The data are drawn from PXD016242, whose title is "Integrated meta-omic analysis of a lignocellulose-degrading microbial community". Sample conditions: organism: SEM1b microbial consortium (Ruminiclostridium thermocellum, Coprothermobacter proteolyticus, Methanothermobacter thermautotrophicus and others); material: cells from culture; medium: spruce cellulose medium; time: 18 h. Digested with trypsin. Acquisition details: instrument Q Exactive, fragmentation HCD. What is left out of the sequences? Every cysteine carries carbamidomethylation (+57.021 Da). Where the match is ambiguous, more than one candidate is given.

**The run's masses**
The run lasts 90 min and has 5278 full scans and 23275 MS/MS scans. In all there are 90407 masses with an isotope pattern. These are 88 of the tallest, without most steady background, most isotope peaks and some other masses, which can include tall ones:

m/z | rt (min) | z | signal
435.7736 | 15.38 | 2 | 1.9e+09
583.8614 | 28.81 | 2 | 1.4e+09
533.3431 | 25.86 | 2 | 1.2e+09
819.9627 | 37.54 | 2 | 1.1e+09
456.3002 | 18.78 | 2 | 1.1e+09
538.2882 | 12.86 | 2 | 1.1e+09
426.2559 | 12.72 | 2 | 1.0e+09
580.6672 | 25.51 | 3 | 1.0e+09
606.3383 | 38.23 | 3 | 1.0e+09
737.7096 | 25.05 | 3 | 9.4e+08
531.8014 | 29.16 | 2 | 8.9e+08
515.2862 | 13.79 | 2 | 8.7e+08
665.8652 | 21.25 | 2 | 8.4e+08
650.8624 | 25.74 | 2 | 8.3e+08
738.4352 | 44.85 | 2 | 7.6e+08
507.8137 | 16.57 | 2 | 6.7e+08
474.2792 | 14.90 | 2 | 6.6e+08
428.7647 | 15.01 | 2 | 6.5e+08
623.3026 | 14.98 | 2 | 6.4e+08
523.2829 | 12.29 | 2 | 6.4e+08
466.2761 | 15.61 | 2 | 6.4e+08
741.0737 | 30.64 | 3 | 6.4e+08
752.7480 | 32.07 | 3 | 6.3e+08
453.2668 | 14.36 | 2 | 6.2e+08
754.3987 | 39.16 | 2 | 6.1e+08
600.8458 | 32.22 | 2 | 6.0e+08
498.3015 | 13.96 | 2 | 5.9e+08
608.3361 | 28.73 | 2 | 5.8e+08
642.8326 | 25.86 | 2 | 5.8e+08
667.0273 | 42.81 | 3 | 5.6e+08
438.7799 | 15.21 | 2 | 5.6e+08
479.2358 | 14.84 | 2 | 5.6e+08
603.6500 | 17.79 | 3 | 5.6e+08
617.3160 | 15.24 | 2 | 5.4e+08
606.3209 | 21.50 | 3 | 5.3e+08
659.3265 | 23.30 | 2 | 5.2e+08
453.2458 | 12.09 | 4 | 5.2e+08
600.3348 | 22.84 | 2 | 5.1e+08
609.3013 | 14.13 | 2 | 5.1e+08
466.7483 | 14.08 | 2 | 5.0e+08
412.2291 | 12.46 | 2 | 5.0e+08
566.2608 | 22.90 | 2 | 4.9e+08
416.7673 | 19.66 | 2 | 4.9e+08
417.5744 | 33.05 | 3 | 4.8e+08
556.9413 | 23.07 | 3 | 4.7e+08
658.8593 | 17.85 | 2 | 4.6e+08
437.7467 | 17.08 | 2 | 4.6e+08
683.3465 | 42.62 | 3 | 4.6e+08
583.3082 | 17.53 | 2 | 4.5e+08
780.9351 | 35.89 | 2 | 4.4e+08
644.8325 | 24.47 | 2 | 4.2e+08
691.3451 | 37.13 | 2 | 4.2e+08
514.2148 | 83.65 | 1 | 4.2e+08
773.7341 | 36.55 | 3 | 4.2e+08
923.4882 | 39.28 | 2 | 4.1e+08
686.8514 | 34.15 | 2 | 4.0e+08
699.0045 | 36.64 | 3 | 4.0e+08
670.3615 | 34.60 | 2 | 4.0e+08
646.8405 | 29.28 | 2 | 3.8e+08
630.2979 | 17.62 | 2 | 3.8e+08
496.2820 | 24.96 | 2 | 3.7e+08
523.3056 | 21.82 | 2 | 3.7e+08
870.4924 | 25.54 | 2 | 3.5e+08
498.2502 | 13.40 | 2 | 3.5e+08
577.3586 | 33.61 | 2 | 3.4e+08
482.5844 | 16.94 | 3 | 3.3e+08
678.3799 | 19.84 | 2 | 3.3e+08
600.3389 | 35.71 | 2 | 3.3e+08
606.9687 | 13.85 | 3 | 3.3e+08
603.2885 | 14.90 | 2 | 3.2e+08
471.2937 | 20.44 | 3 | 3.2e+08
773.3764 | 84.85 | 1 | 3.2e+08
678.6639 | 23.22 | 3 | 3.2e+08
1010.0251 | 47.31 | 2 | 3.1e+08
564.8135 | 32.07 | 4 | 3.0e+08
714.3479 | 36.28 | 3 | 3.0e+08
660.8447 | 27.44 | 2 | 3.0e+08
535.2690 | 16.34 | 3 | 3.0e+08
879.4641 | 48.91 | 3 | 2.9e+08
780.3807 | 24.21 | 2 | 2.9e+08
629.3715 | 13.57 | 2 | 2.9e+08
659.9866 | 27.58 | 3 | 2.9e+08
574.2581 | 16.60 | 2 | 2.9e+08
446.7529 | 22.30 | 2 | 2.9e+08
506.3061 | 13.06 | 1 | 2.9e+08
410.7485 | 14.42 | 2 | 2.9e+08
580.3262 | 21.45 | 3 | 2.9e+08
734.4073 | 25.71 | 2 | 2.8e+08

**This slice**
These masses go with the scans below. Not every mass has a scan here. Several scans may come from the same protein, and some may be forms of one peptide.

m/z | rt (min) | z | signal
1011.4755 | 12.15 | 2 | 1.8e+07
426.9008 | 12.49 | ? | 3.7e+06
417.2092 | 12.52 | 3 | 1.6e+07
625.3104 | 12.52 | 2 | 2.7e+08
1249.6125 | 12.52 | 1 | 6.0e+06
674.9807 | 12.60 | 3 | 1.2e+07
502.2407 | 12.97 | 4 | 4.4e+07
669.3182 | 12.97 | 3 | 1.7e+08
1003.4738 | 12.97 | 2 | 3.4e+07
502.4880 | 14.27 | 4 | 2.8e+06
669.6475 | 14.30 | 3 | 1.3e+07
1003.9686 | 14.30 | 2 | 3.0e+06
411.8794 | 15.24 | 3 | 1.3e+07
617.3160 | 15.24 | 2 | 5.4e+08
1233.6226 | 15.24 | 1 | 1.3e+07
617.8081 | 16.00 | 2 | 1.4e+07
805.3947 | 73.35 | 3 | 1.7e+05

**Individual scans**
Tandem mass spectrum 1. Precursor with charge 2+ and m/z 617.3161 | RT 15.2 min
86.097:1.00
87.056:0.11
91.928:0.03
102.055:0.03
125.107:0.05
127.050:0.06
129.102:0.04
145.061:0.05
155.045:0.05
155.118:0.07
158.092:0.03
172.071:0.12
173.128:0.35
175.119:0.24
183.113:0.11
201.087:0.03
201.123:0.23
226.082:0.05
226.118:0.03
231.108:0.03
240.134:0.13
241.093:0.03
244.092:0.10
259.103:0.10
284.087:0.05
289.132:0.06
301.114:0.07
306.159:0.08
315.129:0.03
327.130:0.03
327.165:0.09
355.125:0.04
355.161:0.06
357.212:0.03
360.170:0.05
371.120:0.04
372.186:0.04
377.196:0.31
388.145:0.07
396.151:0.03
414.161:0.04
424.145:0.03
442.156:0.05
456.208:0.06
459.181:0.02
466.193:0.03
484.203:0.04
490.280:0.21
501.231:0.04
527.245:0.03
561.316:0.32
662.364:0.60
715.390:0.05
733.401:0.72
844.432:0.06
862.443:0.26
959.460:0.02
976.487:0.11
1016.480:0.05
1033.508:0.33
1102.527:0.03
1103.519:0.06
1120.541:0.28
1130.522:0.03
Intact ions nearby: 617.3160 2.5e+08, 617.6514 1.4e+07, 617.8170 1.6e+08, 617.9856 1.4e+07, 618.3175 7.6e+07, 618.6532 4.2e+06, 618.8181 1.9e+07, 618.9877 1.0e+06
Marked peaks:
86.10	immonium L/I
87.06	immonium N
102.06	immonium E
127.05	internal SG-18
145.06	internal SG
158.09	y1-17
172.07	internal GN
173.13	a2
175.12	y1
183.11	b2-18
201.09	internal EA
201.12	b2
226.08	internal NE-18
240.13	b3-18
241.09	internal SGN-18
244.09	internal NE
259.10	internal SGN
289.13	y2-17
301.11	internal GNE
306.16	y2
315.13	internal NEA
355.16	b4-17
357.21	internal ATAI
360.17	y3-17
372.19	b4
377.20	y3
388.15	internal SGNE
484.20	b5-17
490.28	y4
501.23	b5
561.32	y5
662.36	y6
715.39	y7-18
733.40	y7
844.43	y8-18
862.44	y8
959.46	y9-17
976.49	y9
1016.48	y10-17
1033.51	y10
1102.53	y11-18
1103.52	y11-17
1120.54	y11
Proposed peptides:
* LSGNEATAIAMR - almost certain

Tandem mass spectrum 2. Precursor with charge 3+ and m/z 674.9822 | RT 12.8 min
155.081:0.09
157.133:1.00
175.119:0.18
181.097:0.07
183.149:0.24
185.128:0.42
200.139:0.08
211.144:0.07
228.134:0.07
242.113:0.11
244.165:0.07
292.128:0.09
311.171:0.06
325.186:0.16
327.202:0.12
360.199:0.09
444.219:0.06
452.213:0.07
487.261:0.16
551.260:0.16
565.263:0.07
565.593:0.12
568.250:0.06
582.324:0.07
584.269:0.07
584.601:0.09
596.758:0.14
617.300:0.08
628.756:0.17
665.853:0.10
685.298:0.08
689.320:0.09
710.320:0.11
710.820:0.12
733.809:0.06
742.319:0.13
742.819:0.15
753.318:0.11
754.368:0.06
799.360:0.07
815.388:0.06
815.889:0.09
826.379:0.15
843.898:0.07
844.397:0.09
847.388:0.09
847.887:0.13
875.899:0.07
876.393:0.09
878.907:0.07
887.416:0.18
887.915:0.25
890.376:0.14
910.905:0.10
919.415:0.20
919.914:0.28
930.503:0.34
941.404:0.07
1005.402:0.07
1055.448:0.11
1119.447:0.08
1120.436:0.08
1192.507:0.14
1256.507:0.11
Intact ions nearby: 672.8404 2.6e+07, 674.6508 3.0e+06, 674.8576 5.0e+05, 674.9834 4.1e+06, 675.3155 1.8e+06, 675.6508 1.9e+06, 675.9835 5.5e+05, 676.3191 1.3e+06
Marked peaks:
155.08	internal GP
157.13	a2
175.12	y1
183.15	internal PI-28
185.13	b2
211.14	internal PI
242.11	internal SGP
244.17	a3
311.17	b4-18
487.26	y5-64
551.26	y5
596.76	y11-64(2+)
628.76	y11(2+)
685.30	y12(2+)
689.32	y7-64
733.81	y13-18(2+)
742.82	y13(2+)
753.32	y7
799.36	y14(2+)
826.38	y8-64
844.40	y16-64(2+)
847.89	y15(2+)
876.39	y16(2+)
890.38	y8
910.91	y17-18(2+)
919.91	y17(2+)
941.40	y9-64
1005.40	y9
1055.45	y10-64
1119.45	y10
1192.51	y11-64
1256.51	y11
Proposed peptides:
* ALSGPIN(deam)IHNDHSDTM(ox)GAR - more likely than not
* ALSGPINIHNDHSDTM(ox)GAR with an M+1 precursor - less likely
The extra dalton could be deamidation or an isotope peak.

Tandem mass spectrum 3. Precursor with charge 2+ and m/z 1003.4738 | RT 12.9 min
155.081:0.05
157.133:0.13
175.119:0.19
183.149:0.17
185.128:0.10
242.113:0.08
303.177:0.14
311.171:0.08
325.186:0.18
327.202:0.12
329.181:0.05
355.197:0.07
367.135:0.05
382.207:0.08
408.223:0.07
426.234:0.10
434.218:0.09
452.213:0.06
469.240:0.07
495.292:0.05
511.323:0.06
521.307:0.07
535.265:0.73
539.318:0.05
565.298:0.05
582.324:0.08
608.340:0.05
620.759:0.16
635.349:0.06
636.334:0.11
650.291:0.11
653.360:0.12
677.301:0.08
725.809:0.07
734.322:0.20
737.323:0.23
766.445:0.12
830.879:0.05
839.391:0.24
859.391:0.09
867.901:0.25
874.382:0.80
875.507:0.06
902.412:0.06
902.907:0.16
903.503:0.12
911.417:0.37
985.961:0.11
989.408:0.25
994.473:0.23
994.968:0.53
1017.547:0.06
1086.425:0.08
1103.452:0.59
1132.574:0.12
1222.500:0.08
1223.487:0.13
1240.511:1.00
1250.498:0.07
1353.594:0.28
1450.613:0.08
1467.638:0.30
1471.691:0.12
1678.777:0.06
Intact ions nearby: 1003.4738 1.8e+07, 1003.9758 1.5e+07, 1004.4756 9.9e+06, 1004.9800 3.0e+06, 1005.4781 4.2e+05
Marked peaks:
155.08	internal GP
157.13	a2
175.12	y1
185.13	b2
242.11	internal SGP
303.18	y3
311.17	b4-18
325.19	internal PIN
329.18	b4
355.20	internal LSGP
367.14	internal HND
382.21	internal GPIN
408.22	b5-18
426.23	b5
434.22	y4
511.32	a6
521.31	b6-18
535.27	y5
539.32	b6
620.76	y11(2+)
635.35	b7-18
636.33	b7-17
650.29	y6
653.36	b7
677.30	y12(2+)
725.81	y13-17(2+)
734.32	y13(2+)
737.32	y7
766.45	b8
830.88	y15-17(2+)
839.39	y15(2+)
859.39	y16-17(2+)
867.90	y16(2+)
874.38	y8
875.51	a9
902.41	y17-18(2+)
902.91	y17-17(2+)
903.50	b9
911.42	y17(2+)
989.41	y9
994.47	prec-18(2+)
994.97	prec-17(2+)
1017.55	b10
1086.43	y10-17
1103.45	y10
1132.57	b11
1222.50	y11-18
1223.49	y11-17
1240.51	y11
1353.59	y12
1450.61	y13-17
1467.64	y13
1471.69	b14
Proposed peptides:
* ALSGPINIHNDHSDTMGAR - almost certain

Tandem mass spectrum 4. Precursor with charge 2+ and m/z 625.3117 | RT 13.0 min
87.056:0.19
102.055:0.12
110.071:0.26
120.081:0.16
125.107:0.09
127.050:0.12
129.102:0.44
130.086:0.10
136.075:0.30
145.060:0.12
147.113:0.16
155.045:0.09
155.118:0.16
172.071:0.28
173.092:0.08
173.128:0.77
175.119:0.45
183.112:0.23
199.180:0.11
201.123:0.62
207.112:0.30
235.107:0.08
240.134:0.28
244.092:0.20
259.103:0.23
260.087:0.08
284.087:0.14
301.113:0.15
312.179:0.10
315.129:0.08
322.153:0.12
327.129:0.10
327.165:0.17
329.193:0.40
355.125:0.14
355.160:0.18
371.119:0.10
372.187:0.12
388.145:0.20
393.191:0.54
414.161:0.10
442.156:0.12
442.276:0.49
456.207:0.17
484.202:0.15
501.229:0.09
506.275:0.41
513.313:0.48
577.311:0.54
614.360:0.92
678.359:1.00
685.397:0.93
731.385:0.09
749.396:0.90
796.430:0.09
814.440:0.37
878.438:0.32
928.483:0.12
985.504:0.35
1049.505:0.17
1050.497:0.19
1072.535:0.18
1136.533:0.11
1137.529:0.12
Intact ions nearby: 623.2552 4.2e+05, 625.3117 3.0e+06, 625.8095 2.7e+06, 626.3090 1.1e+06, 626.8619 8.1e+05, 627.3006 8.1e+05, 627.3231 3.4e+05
Relative to scan 1, this peptide measures about 15.99 Da heavier. Shared peaks include that scan's b2, b4, b5 and y1. Shifted by that mass: that scan's y2 to 322.15, y3 to 393.19, y4 to 506.28, y5 to 577.31, y6 to 678.36.
Marked peaks:
87.06	immonium N
102.06	immonium E
127.05	internal SG-18
145.06	internal SG
172.07	internal GN
173.09	internal AT
173.13	a2
175.12	y1
183.11	b2-18
201.12	b2
240.13	b3-18
244.09	internal NE
259.10	internal SGN
301.11	internal GNE
315.13	internal NEA
322.15	y2
329.19	y3-64
355.16	b4-17
372.19	b4
388.15	internal SGNE
393.19	y3
442.28	y4-64
484.20	b5-17
501.23	b5
506.28	y4
513.31	y5-64
577.31	y5
614.36	y6-64
678.36	y6
685.40	y7-64
731.39	y7-18
749.40	y7
814.44	y8-64
878.44	y8
928.48	y9-64
985.50	y10-64
1049.51	y10
1072.54	y11-64
1136.53	y11
1137.53	y11 M+1
Proposed peptides:
* LSGNEATAIAM(ox)R - almost certain

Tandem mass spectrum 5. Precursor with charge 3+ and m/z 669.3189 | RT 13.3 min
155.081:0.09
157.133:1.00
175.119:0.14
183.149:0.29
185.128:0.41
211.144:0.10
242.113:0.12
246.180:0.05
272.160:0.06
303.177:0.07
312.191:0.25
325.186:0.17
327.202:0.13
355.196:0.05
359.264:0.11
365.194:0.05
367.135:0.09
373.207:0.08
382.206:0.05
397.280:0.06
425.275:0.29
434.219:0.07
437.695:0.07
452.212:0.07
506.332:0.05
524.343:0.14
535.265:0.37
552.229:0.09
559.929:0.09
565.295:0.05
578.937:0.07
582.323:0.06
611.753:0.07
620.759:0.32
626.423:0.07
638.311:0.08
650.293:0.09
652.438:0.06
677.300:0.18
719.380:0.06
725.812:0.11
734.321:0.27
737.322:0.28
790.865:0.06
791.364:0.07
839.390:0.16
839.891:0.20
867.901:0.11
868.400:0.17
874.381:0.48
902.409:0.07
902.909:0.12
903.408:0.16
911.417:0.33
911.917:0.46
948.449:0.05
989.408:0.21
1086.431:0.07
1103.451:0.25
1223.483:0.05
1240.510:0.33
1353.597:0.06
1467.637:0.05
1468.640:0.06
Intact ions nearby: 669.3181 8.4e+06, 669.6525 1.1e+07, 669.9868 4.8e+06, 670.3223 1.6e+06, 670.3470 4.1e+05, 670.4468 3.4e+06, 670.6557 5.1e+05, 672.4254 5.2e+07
The same neutral mass as scan 3, at another charge and at about the same time. The peaks in common include scan 3's y11(2+), y12, y12(2+), y13, y13(2+), y15(2+), y16(2+) and y17(2+).
Marked peaks:
155.08	internal GP
157.13	a2
175.12	y1
183.15	internal PI-28
185.13	b2
211.14	internal PI
242.11	internal SGP
272.16	b3
303.18	y3
325.19	internal PIN
355.20	internal LSGP
365.19	internal NIH
367.14	internal HND
382.21	internal GPIN
434.22	y4
437.70	y8(2+)
535.27	y5
552.23	y10(2+)
578.94	y16(3+)
611.75	y11-18(2+)
620.76	y11(2+)
650.29	y6
677.30	y12(2+)
725.81	y13-17(2+)
734.32	y13(2+)
737.32	y7
790.87	y14(2+)
791.36	y14(2+) M+1
839.39	y15(2+)
839.89	y15(2+) M+1
867.90	y16(2+)
868.40	y16(2+) M+1
874.38	y8
902.41	y17-18(2+)
902.91	y17-17(2+)
903.41	y17-17(2+) M+1
911.42	y17(2+)
911.92	y17(2+) M+1
989.41	y9
1086.43	y10-17
1103.45	y10
1223.48	y11-17
1240.51	y11
1353.60	y12
1467.64	y13
1468.64	y13 M+1
Proposed peptides:
* ALSGPINIHNDHSDTMGAR - almost certain

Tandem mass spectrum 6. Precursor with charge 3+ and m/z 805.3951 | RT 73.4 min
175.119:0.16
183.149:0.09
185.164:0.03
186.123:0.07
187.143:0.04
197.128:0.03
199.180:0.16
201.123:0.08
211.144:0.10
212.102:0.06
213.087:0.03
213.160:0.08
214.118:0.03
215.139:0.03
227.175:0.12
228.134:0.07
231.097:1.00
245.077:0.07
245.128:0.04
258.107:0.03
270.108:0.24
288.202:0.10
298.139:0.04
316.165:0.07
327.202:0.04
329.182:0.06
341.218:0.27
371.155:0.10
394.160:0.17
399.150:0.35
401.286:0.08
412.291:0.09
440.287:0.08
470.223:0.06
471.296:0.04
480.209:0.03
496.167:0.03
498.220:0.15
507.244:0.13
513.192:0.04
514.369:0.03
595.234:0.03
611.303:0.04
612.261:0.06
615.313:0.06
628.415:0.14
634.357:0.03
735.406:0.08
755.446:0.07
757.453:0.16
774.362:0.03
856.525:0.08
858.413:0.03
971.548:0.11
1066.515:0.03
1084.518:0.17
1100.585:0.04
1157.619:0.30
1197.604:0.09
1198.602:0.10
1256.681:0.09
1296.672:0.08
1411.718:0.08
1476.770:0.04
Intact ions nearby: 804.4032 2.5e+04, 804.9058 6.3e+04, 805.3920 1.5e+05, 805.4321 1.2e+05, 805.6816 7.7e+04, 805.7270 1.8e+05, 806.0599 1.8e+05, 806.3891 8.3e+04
Marked peaks: -
Proposed peptides: none found

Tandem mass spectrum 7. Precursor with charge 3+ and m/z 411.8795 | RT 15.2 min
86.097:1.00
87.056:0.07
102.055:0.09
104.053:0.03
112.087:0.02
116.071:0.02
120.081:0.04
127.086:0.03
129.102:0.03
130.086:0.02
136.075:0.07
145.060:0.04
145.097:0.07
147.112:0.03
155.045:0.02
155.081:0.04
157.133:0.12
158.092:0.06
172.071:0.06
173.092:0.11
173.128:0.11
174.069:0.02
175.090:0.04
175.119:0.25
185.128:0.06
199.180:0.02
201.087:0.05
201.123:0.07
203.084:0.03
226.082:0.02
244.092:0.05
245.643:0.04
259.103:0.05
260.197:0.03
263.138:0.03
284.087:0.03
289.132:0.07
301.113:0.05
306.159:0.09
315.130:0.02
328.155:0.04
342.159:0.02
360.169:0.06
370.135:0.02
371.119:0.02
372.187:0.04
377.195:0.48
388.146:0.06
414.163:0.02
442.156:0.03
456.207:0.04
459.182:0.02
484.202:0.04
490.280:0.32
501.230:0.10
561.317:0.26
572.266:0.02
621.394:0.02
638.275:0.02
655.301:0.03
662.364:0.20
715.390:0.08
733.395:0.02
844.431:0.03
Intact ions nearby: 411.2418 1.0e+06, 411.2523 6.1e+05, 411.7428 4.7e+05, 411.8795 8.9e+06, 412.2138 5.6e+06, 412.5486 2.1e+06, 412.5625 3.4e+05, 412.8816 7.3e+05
Same neutral mass as scan 1, in a different charge state and at about the same time. The peaks in common include scan 1's b5, y1, y2, y3, y4, y5, y6 and y7.
Marked peaks:
86.10	immonium L/I
87.06	immonium N
102.06	immonium E
104.05	immonium M
112.09	immonium R-17
145.06	internal SG
145.10	internal AT-28
155.08	internal AT-18
157.13	internal AI-28
158.09	y1-17
172.07	internal GN
173.09	internal AT
173.13	a2
175.09	internal AM-28
175.12	y1
185.13	internal AI
201.09	internal EA
201.12	b2
203.08	internal AM
226.08	internal NE-18
244.09	internal NE
245.64	y4(2+)
259.10	internal SGN
289.13	y2-17
301.11	internal GNE
306.16	y2
315.13	internal NEA
360.17	y3-17
372.19	b4
377.20	y3
388.15	internal SGNE
484.20	b5-17
490.28	y4
501.23	b5
561.32	y5
572.27	b6
655.30	b7-18
662.36	y6
715.39	y7-18
733.40	y7
844.43	y8-18
Proposed peptides:
* LSGNEATAIAMR - almost certain

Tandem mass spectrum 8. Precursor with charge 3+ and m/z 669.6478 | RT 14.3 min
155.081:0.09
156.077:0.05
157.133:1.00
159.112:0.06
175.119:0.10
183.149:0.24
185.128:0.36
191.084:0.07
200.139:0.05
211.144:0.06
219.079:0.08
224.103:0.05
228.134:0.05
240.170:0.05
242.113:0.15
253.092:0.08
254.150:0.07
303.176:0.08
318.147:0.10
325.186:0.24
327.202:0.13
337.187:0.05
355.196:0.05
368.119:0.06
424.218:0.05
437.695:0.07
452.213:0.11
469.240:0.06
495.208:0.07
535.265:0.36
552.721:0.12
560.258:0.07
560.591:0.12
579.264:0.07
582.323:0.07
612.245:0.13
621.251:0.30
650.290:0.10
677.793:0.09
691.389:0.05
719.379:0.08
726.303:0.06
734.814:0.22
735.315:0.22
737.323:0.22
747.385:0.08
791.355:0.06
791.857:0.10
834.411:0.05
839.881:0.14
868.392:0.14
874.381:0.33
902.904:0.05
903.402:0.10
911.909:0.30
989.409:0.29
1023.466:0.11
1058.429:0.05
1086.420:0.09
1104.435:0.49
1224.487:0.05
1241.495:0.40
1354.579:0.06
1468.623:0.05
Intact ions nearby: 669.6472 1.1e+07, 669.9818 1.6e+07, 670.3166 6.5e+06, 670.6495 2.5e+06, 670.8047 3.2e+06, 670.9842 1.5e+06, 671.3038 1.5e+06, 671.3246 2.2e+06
Relative to scan 5, the neutral mass is about 0.99 Da heavier. Recurring here: scan 5's y1, y3, y5, y6, y7, y8, y8(2+) and y9. Moved by the same mass, divided by the ion's charge: that scan's y10 to 1104.44, y10(2+) to 552.72, y11 to 1241.50, y11(2+) to 621.25, y12 to 1354.58.
Marked peaks:
155.08	internal GP
157.13	a2
175.12	y1
183.15	internal PI-28
185.13	b2
200.14	internal IN-28
211.14	internal PI
224.10	internal SGP-18
228.13	internal IN
242.11	internal SGP
253.09	internal HN(deam)
254.15	b3-18
303.18	y3
325.19	internal PIN
355.20	internal LSGP
368.12	internal HN(deam)D
437.70	y8(2+)
495.21	y9(2+)
535.27	y5
552.72	y10(2+)
579.26	y16(3+)
612.25	y11-18(2+)
621.25	y11(2+)
650.29	y6
677.79	y12(2+)
726.30	y13-17(2+)
734.81	y13(2+)
735.32	y13(2+) M+1
737.32	y7
791.36	y14(2+)
791.86	y14(2+) M+1
839.88	y15(2+)
868.39	y16(2+)
874.38	y8
902.90	y17-18(2+)
903.40	y17-17(2+)
911.91	y17(2+)
989.41	y9
1086.42	y10-18
1104.44	y10
1241.50	y11
1354.58	y12
1468.62	y13
Proposed peptides:
* ALSGPINIHN(deam)DHSDTMGAR - almost certain

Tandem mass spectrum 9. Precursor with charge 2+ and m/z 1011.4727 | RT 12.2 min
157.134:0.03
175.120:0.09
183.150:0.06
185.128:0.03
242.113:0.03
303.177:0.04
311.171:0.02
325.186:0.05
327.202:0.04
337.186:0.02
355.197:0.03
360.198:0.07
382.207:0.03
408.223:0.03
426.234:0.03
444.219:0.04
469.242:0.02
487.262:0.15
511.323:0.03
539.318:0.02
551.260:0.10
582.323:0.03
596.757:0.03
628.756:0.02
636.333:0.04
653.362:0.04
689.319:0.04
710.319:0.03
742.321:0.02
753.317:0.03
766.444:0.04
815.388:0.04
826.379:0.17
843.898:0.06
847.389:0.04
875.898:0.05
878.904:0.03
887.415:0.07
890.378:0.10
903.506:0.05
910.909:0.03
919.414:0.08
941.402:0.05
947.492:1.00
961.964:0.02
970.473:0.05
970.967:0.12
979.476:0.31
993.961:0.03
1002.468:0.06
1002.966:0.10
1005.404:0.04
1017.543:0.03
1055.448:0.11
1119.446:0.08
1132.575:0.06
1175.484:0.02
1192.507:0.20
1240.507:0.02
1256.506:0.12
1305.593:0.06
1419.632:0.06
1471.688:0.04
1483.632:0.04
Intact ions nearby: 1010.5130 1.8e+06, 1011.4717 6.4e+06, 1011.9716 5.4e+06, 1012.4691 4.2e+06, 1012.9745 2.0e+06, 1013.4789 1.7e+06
Relative to scan 5, this peptide measures about 16.00 Da heavier. Recurring here: that scan's b2, y1 and y3. Moved by the same mass: scan 5's y5 to 551.26, y7 to 753.32, y8 to 890.38, y9 to 1005.40, y10 to 1119.45.
Marked peaks:
157.13	a2
175.12	y1
185.13	b2
242.11	internal SGP
303.18	y3
311.17	b4-18
325.19	internal PIN
355.20	internal LSGP
382.21	internal GPIN
408.22	b5-18
426.23	b5
487.26	y5-64
511.32	a6
539.32	b6
551.26	y5
596.76	y11-64(2+)
628.76	y11(2+)
636.33	b7-17
653.36	b7
689.32	y7-64
710.32	y13-64(2+)
742.32	y13(2+)
753.32	y7
766.44	b8
815.39	y15-64(2+)
826.38	y8-64
843.90	y16-64(2+)
847.39	y15(2+)
875.90	y16(2+)
887.42	y17-64(2+)
890.38	y8
903.51	b9
910.91	y17-17(2+)
919.41	y17(2+)
941.40	y9-64
979.48	prec-64(2+)
1002.47	prec-18(2+)
1002.97	prec-17(2+)
1005.40	y9
1017.54	b10
1055.45	y10-64
1119.45	y10
1132.58	b11
1192.51	y11-64
1256.51	y11
1305.59	y12-64
1419.63	y13-64
1471.69	b14
1483.63	y13
Proposed peptides:
* ALSGPINIHNDHSDTM(ox)GAR - almost certain

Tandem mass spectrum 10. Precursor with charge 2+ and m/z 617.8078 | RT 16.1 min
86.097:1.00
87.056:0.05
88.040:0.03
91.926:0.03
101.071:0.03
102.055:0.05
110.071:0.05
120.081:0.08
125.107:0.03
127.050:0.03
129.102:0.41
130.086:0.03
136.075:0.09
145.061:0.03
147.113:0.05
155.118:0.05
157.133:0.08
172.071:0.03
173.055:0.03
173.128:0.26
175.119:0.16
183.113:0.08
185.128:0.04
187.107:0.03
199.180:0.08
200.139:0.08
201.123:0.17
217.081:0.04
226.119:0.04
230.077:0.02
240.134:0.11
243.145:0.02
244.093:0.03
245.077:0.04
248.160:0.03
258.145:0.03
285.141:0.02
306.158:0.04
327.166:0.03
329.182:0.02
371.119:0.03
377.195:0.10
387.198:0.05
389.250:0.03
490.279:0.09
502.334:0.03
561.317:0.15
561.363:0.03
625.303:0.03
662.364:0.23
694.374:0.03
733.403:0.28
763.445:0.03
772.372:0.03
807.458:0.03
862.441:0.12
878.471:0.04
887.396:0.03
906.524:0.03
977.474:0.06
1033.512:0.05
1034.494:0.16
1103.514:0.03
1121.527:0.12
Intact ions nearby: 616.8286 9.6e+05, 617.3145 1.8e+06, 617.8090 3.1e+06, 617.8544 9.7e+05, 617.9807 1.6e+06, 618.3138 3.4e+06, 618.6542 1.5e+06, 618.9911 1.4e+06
Relative to scan 1, this peptide measures about 0.98 Da heavier. The peaks in common include that scan's y1, y2, y3, y4, y5, y6, y7 and y8. Moved by the same mass: scan 1's y9 to 977.47, y10 to 1034.49, y11 to 1121.53.
Marked peaks:
86.10	immonium L/I
102.06	immonium E
127.05	internal SG-18
145.06	internal SG
157.13	internal AI-28
173.06	internal GN(deam)
173.13	a2
175.12	y1
183.11	b2-18
185.13	internal AI
201.12	b2
217.08	internal N(deam)E-28
240.13	b3-18
245.08	internal N(deam)E
258.15	b3
306.16	y2
377.20	y3
490.28	y4
561.32	y5
662.36	y6
733.40	y7
862.44	y8
977.47	y9
1034.49	y10
1103.51	y11-18
1121.53	y11
Proposed peptides:
* LSGN(deam)EATAIAMR - almost certain

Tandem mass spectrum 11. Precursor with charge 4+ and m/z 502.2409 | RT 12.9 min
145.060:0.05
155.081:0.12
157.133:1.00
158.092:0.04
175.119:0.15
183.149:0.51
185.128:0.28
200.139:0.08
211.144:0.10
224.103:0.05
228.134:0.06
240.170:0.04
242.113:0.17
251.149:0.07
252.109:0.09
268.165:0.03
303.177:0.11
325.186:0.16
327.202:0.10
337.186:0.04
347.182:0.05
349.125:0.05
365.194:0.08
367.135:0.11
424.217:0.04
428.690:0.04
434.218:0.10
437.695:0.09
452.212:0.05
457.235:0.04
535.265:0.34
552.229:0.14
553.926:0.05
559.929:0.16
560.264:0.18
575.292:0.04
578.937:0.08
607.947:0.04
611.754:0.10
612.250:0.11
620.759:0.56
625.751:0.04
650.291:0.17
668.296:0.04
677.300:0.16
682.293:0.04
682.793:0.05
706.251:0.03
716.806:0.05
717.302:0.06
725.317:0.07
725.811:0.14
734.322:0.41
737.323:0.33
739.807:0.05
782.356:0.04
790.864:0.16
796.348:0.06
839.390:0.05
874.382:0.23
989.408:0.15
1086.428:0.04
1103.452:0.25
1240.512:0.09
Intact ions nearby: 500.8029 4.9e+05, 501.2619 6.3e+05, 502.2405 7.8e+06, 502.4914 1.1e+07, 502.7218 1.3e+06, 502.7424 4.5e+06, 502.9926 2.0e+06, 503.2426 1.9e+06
The same neutral mass as scan 5, at another charge and at about the same time. Shared peaks include scan 5's y10(2+), y11, y11(2+), y12(2+), y13(2+), y14(2+), y15(2+) and y16(3+).
Marked peaks:
145.06	internal SG
155.08	internal GP
157.13	a2
158.09	y1-17
175.12	y1
183.15	internal PI-28
185.13	b2
200.14	internal IN-28
211.14	internal PI
224.10	internal SGP-18
228.13	internal IN
242.11	internal SGP
251.15	internal IH
252.11	internal HN
268.17	internal GPI
303.18	y3
325.19	internal PIN
365.19	internal NIH
367.14	internal HND
428.69	y8-18(2+)
434.22	y4
437.70	y8(2+)
535.27	y5
552.23	y10(2+)
559.93	y15(3+)
560.26	y15(3+) M+1
578.94	y16(3+)
607.95	y17(3+)
611.75	y11-18(2+)
612.25	y11-17(2+)
620.76	y11(2+)
650.29	y6
668.30	y12-18(2+)
677.30	y12(2+)
725.32	y13-18(2+)
725.81	y13-17(2+)
734.32	y13(2+)
737.32	y7
782.36	y14-17(2+)
790.86	y14(2+)
839.39	y15(2+)
874.38	y8
989.41	y9
1086.43	y10-17
1103.45	y10
1240.51	y11
Proposed peptides:
* ALSGPINIHNDHSDTMGAR - almost certain

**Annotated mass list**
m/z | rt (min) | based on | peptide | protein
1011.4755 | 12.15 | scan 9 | ALSGPINIHNDHSDTM(ox)GAR | Pyruvate flavodoxin/ferredoxin oxidoreductase domain protein (A3DI15)
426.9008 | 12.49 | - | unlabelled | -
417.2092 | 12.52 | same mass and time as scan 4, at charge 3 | LSGNEATAIAM(ox)R | Pyruvate flavodoxin/ferredoxin oxidoreductase domain protein (A3DI15)
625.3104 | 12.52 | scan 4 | LSGNEATAIAM(ox)R | Pyruvate flavodoxin/ferredoxin oxidoreductase domain protein (A3DI15)
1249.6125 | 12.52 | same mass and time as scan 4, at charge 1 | LSGNEATAIAM(ox)R | Pyruvate flavodoxin/ferredoxin oxidoreductase domain protein (A3DI15)
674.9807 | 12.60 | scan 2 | ALSGPIN(deam)IHNDHSDTM(ox)GAR (uncertain) | Pyruvate flavodoxin/ferredoxin oxidoreductase domain protein (A3DI15)
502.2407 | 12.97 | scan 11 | ALSGPINIHNDHSDTMGAR | Pyruvate flavodoxin/ferredoxin oxidoreductase domain protein (A3DI15)
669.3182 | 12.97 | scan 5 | ALSGPINIHNDHSDTMGAR | Pyruvate flavodoxin/ferredoxin oxidoreductase domain protein (A3DI15)
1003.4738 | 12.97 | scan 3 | ALSGPINIHNDHSDTMGAR | Pyruvate flavodoxin/ferredoxin oxidoreductase domain protein (A3DI15)
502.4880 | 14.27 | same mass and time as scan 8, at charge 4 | ALSGPINIHN(deam)DHSDTMGAR | Pyruvate flavodoxin/ferredoxin oxidoreductase domain protein (A3DI15)
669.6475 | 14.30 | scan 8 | ALSGPINIHN(deam)DHSDTMGAR | Pyruvate flavodoxin/ferredoxin oxidoreductase domain protein (A3DI15)
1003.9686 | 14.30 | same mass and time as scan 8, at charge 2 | ALSGPINIHN(deam)DHSDTMGAR | Pyruvate flavodoxin/ferredoxin oxidoreductase domain protein (A3DI15)
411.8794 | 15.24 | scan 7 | LSGNEATAIAMR | Pyruvate flavodoxin/ferredoxin oxidoreductase domain protein (A3DI15)
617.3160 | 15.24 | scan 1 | LSGNEATAIAMR | Pyruvate flavodoxin/ferredoxin oxidoreductase domain protein (A3DI15)
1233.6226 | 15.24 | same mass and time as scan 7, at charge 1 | LSGNEATAIAMR | Pyruvate flavodoxin/ferredoxin oxidoreductase domain protein (A3DI15)
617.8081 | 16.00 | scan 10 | LSGN(deam)EATAIAMR | Pyruvate flavodoxin/ferredoxin oxidoreductase domain protein (A3DI15)
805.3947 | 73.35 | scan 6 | unlabelled | -

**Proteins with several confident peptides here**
- Scans 1, 2, 3, 4, 5, 7, 8, 9, 10 and 11: 2 peptides of Pyruvate flavodoxin/ferredoxin oxidoreductase domain protein (Cthe_2392, A3DI15, Acetivibrio thermocellus). These scans cover residues 7-18 and 110-128 of its 394 residues.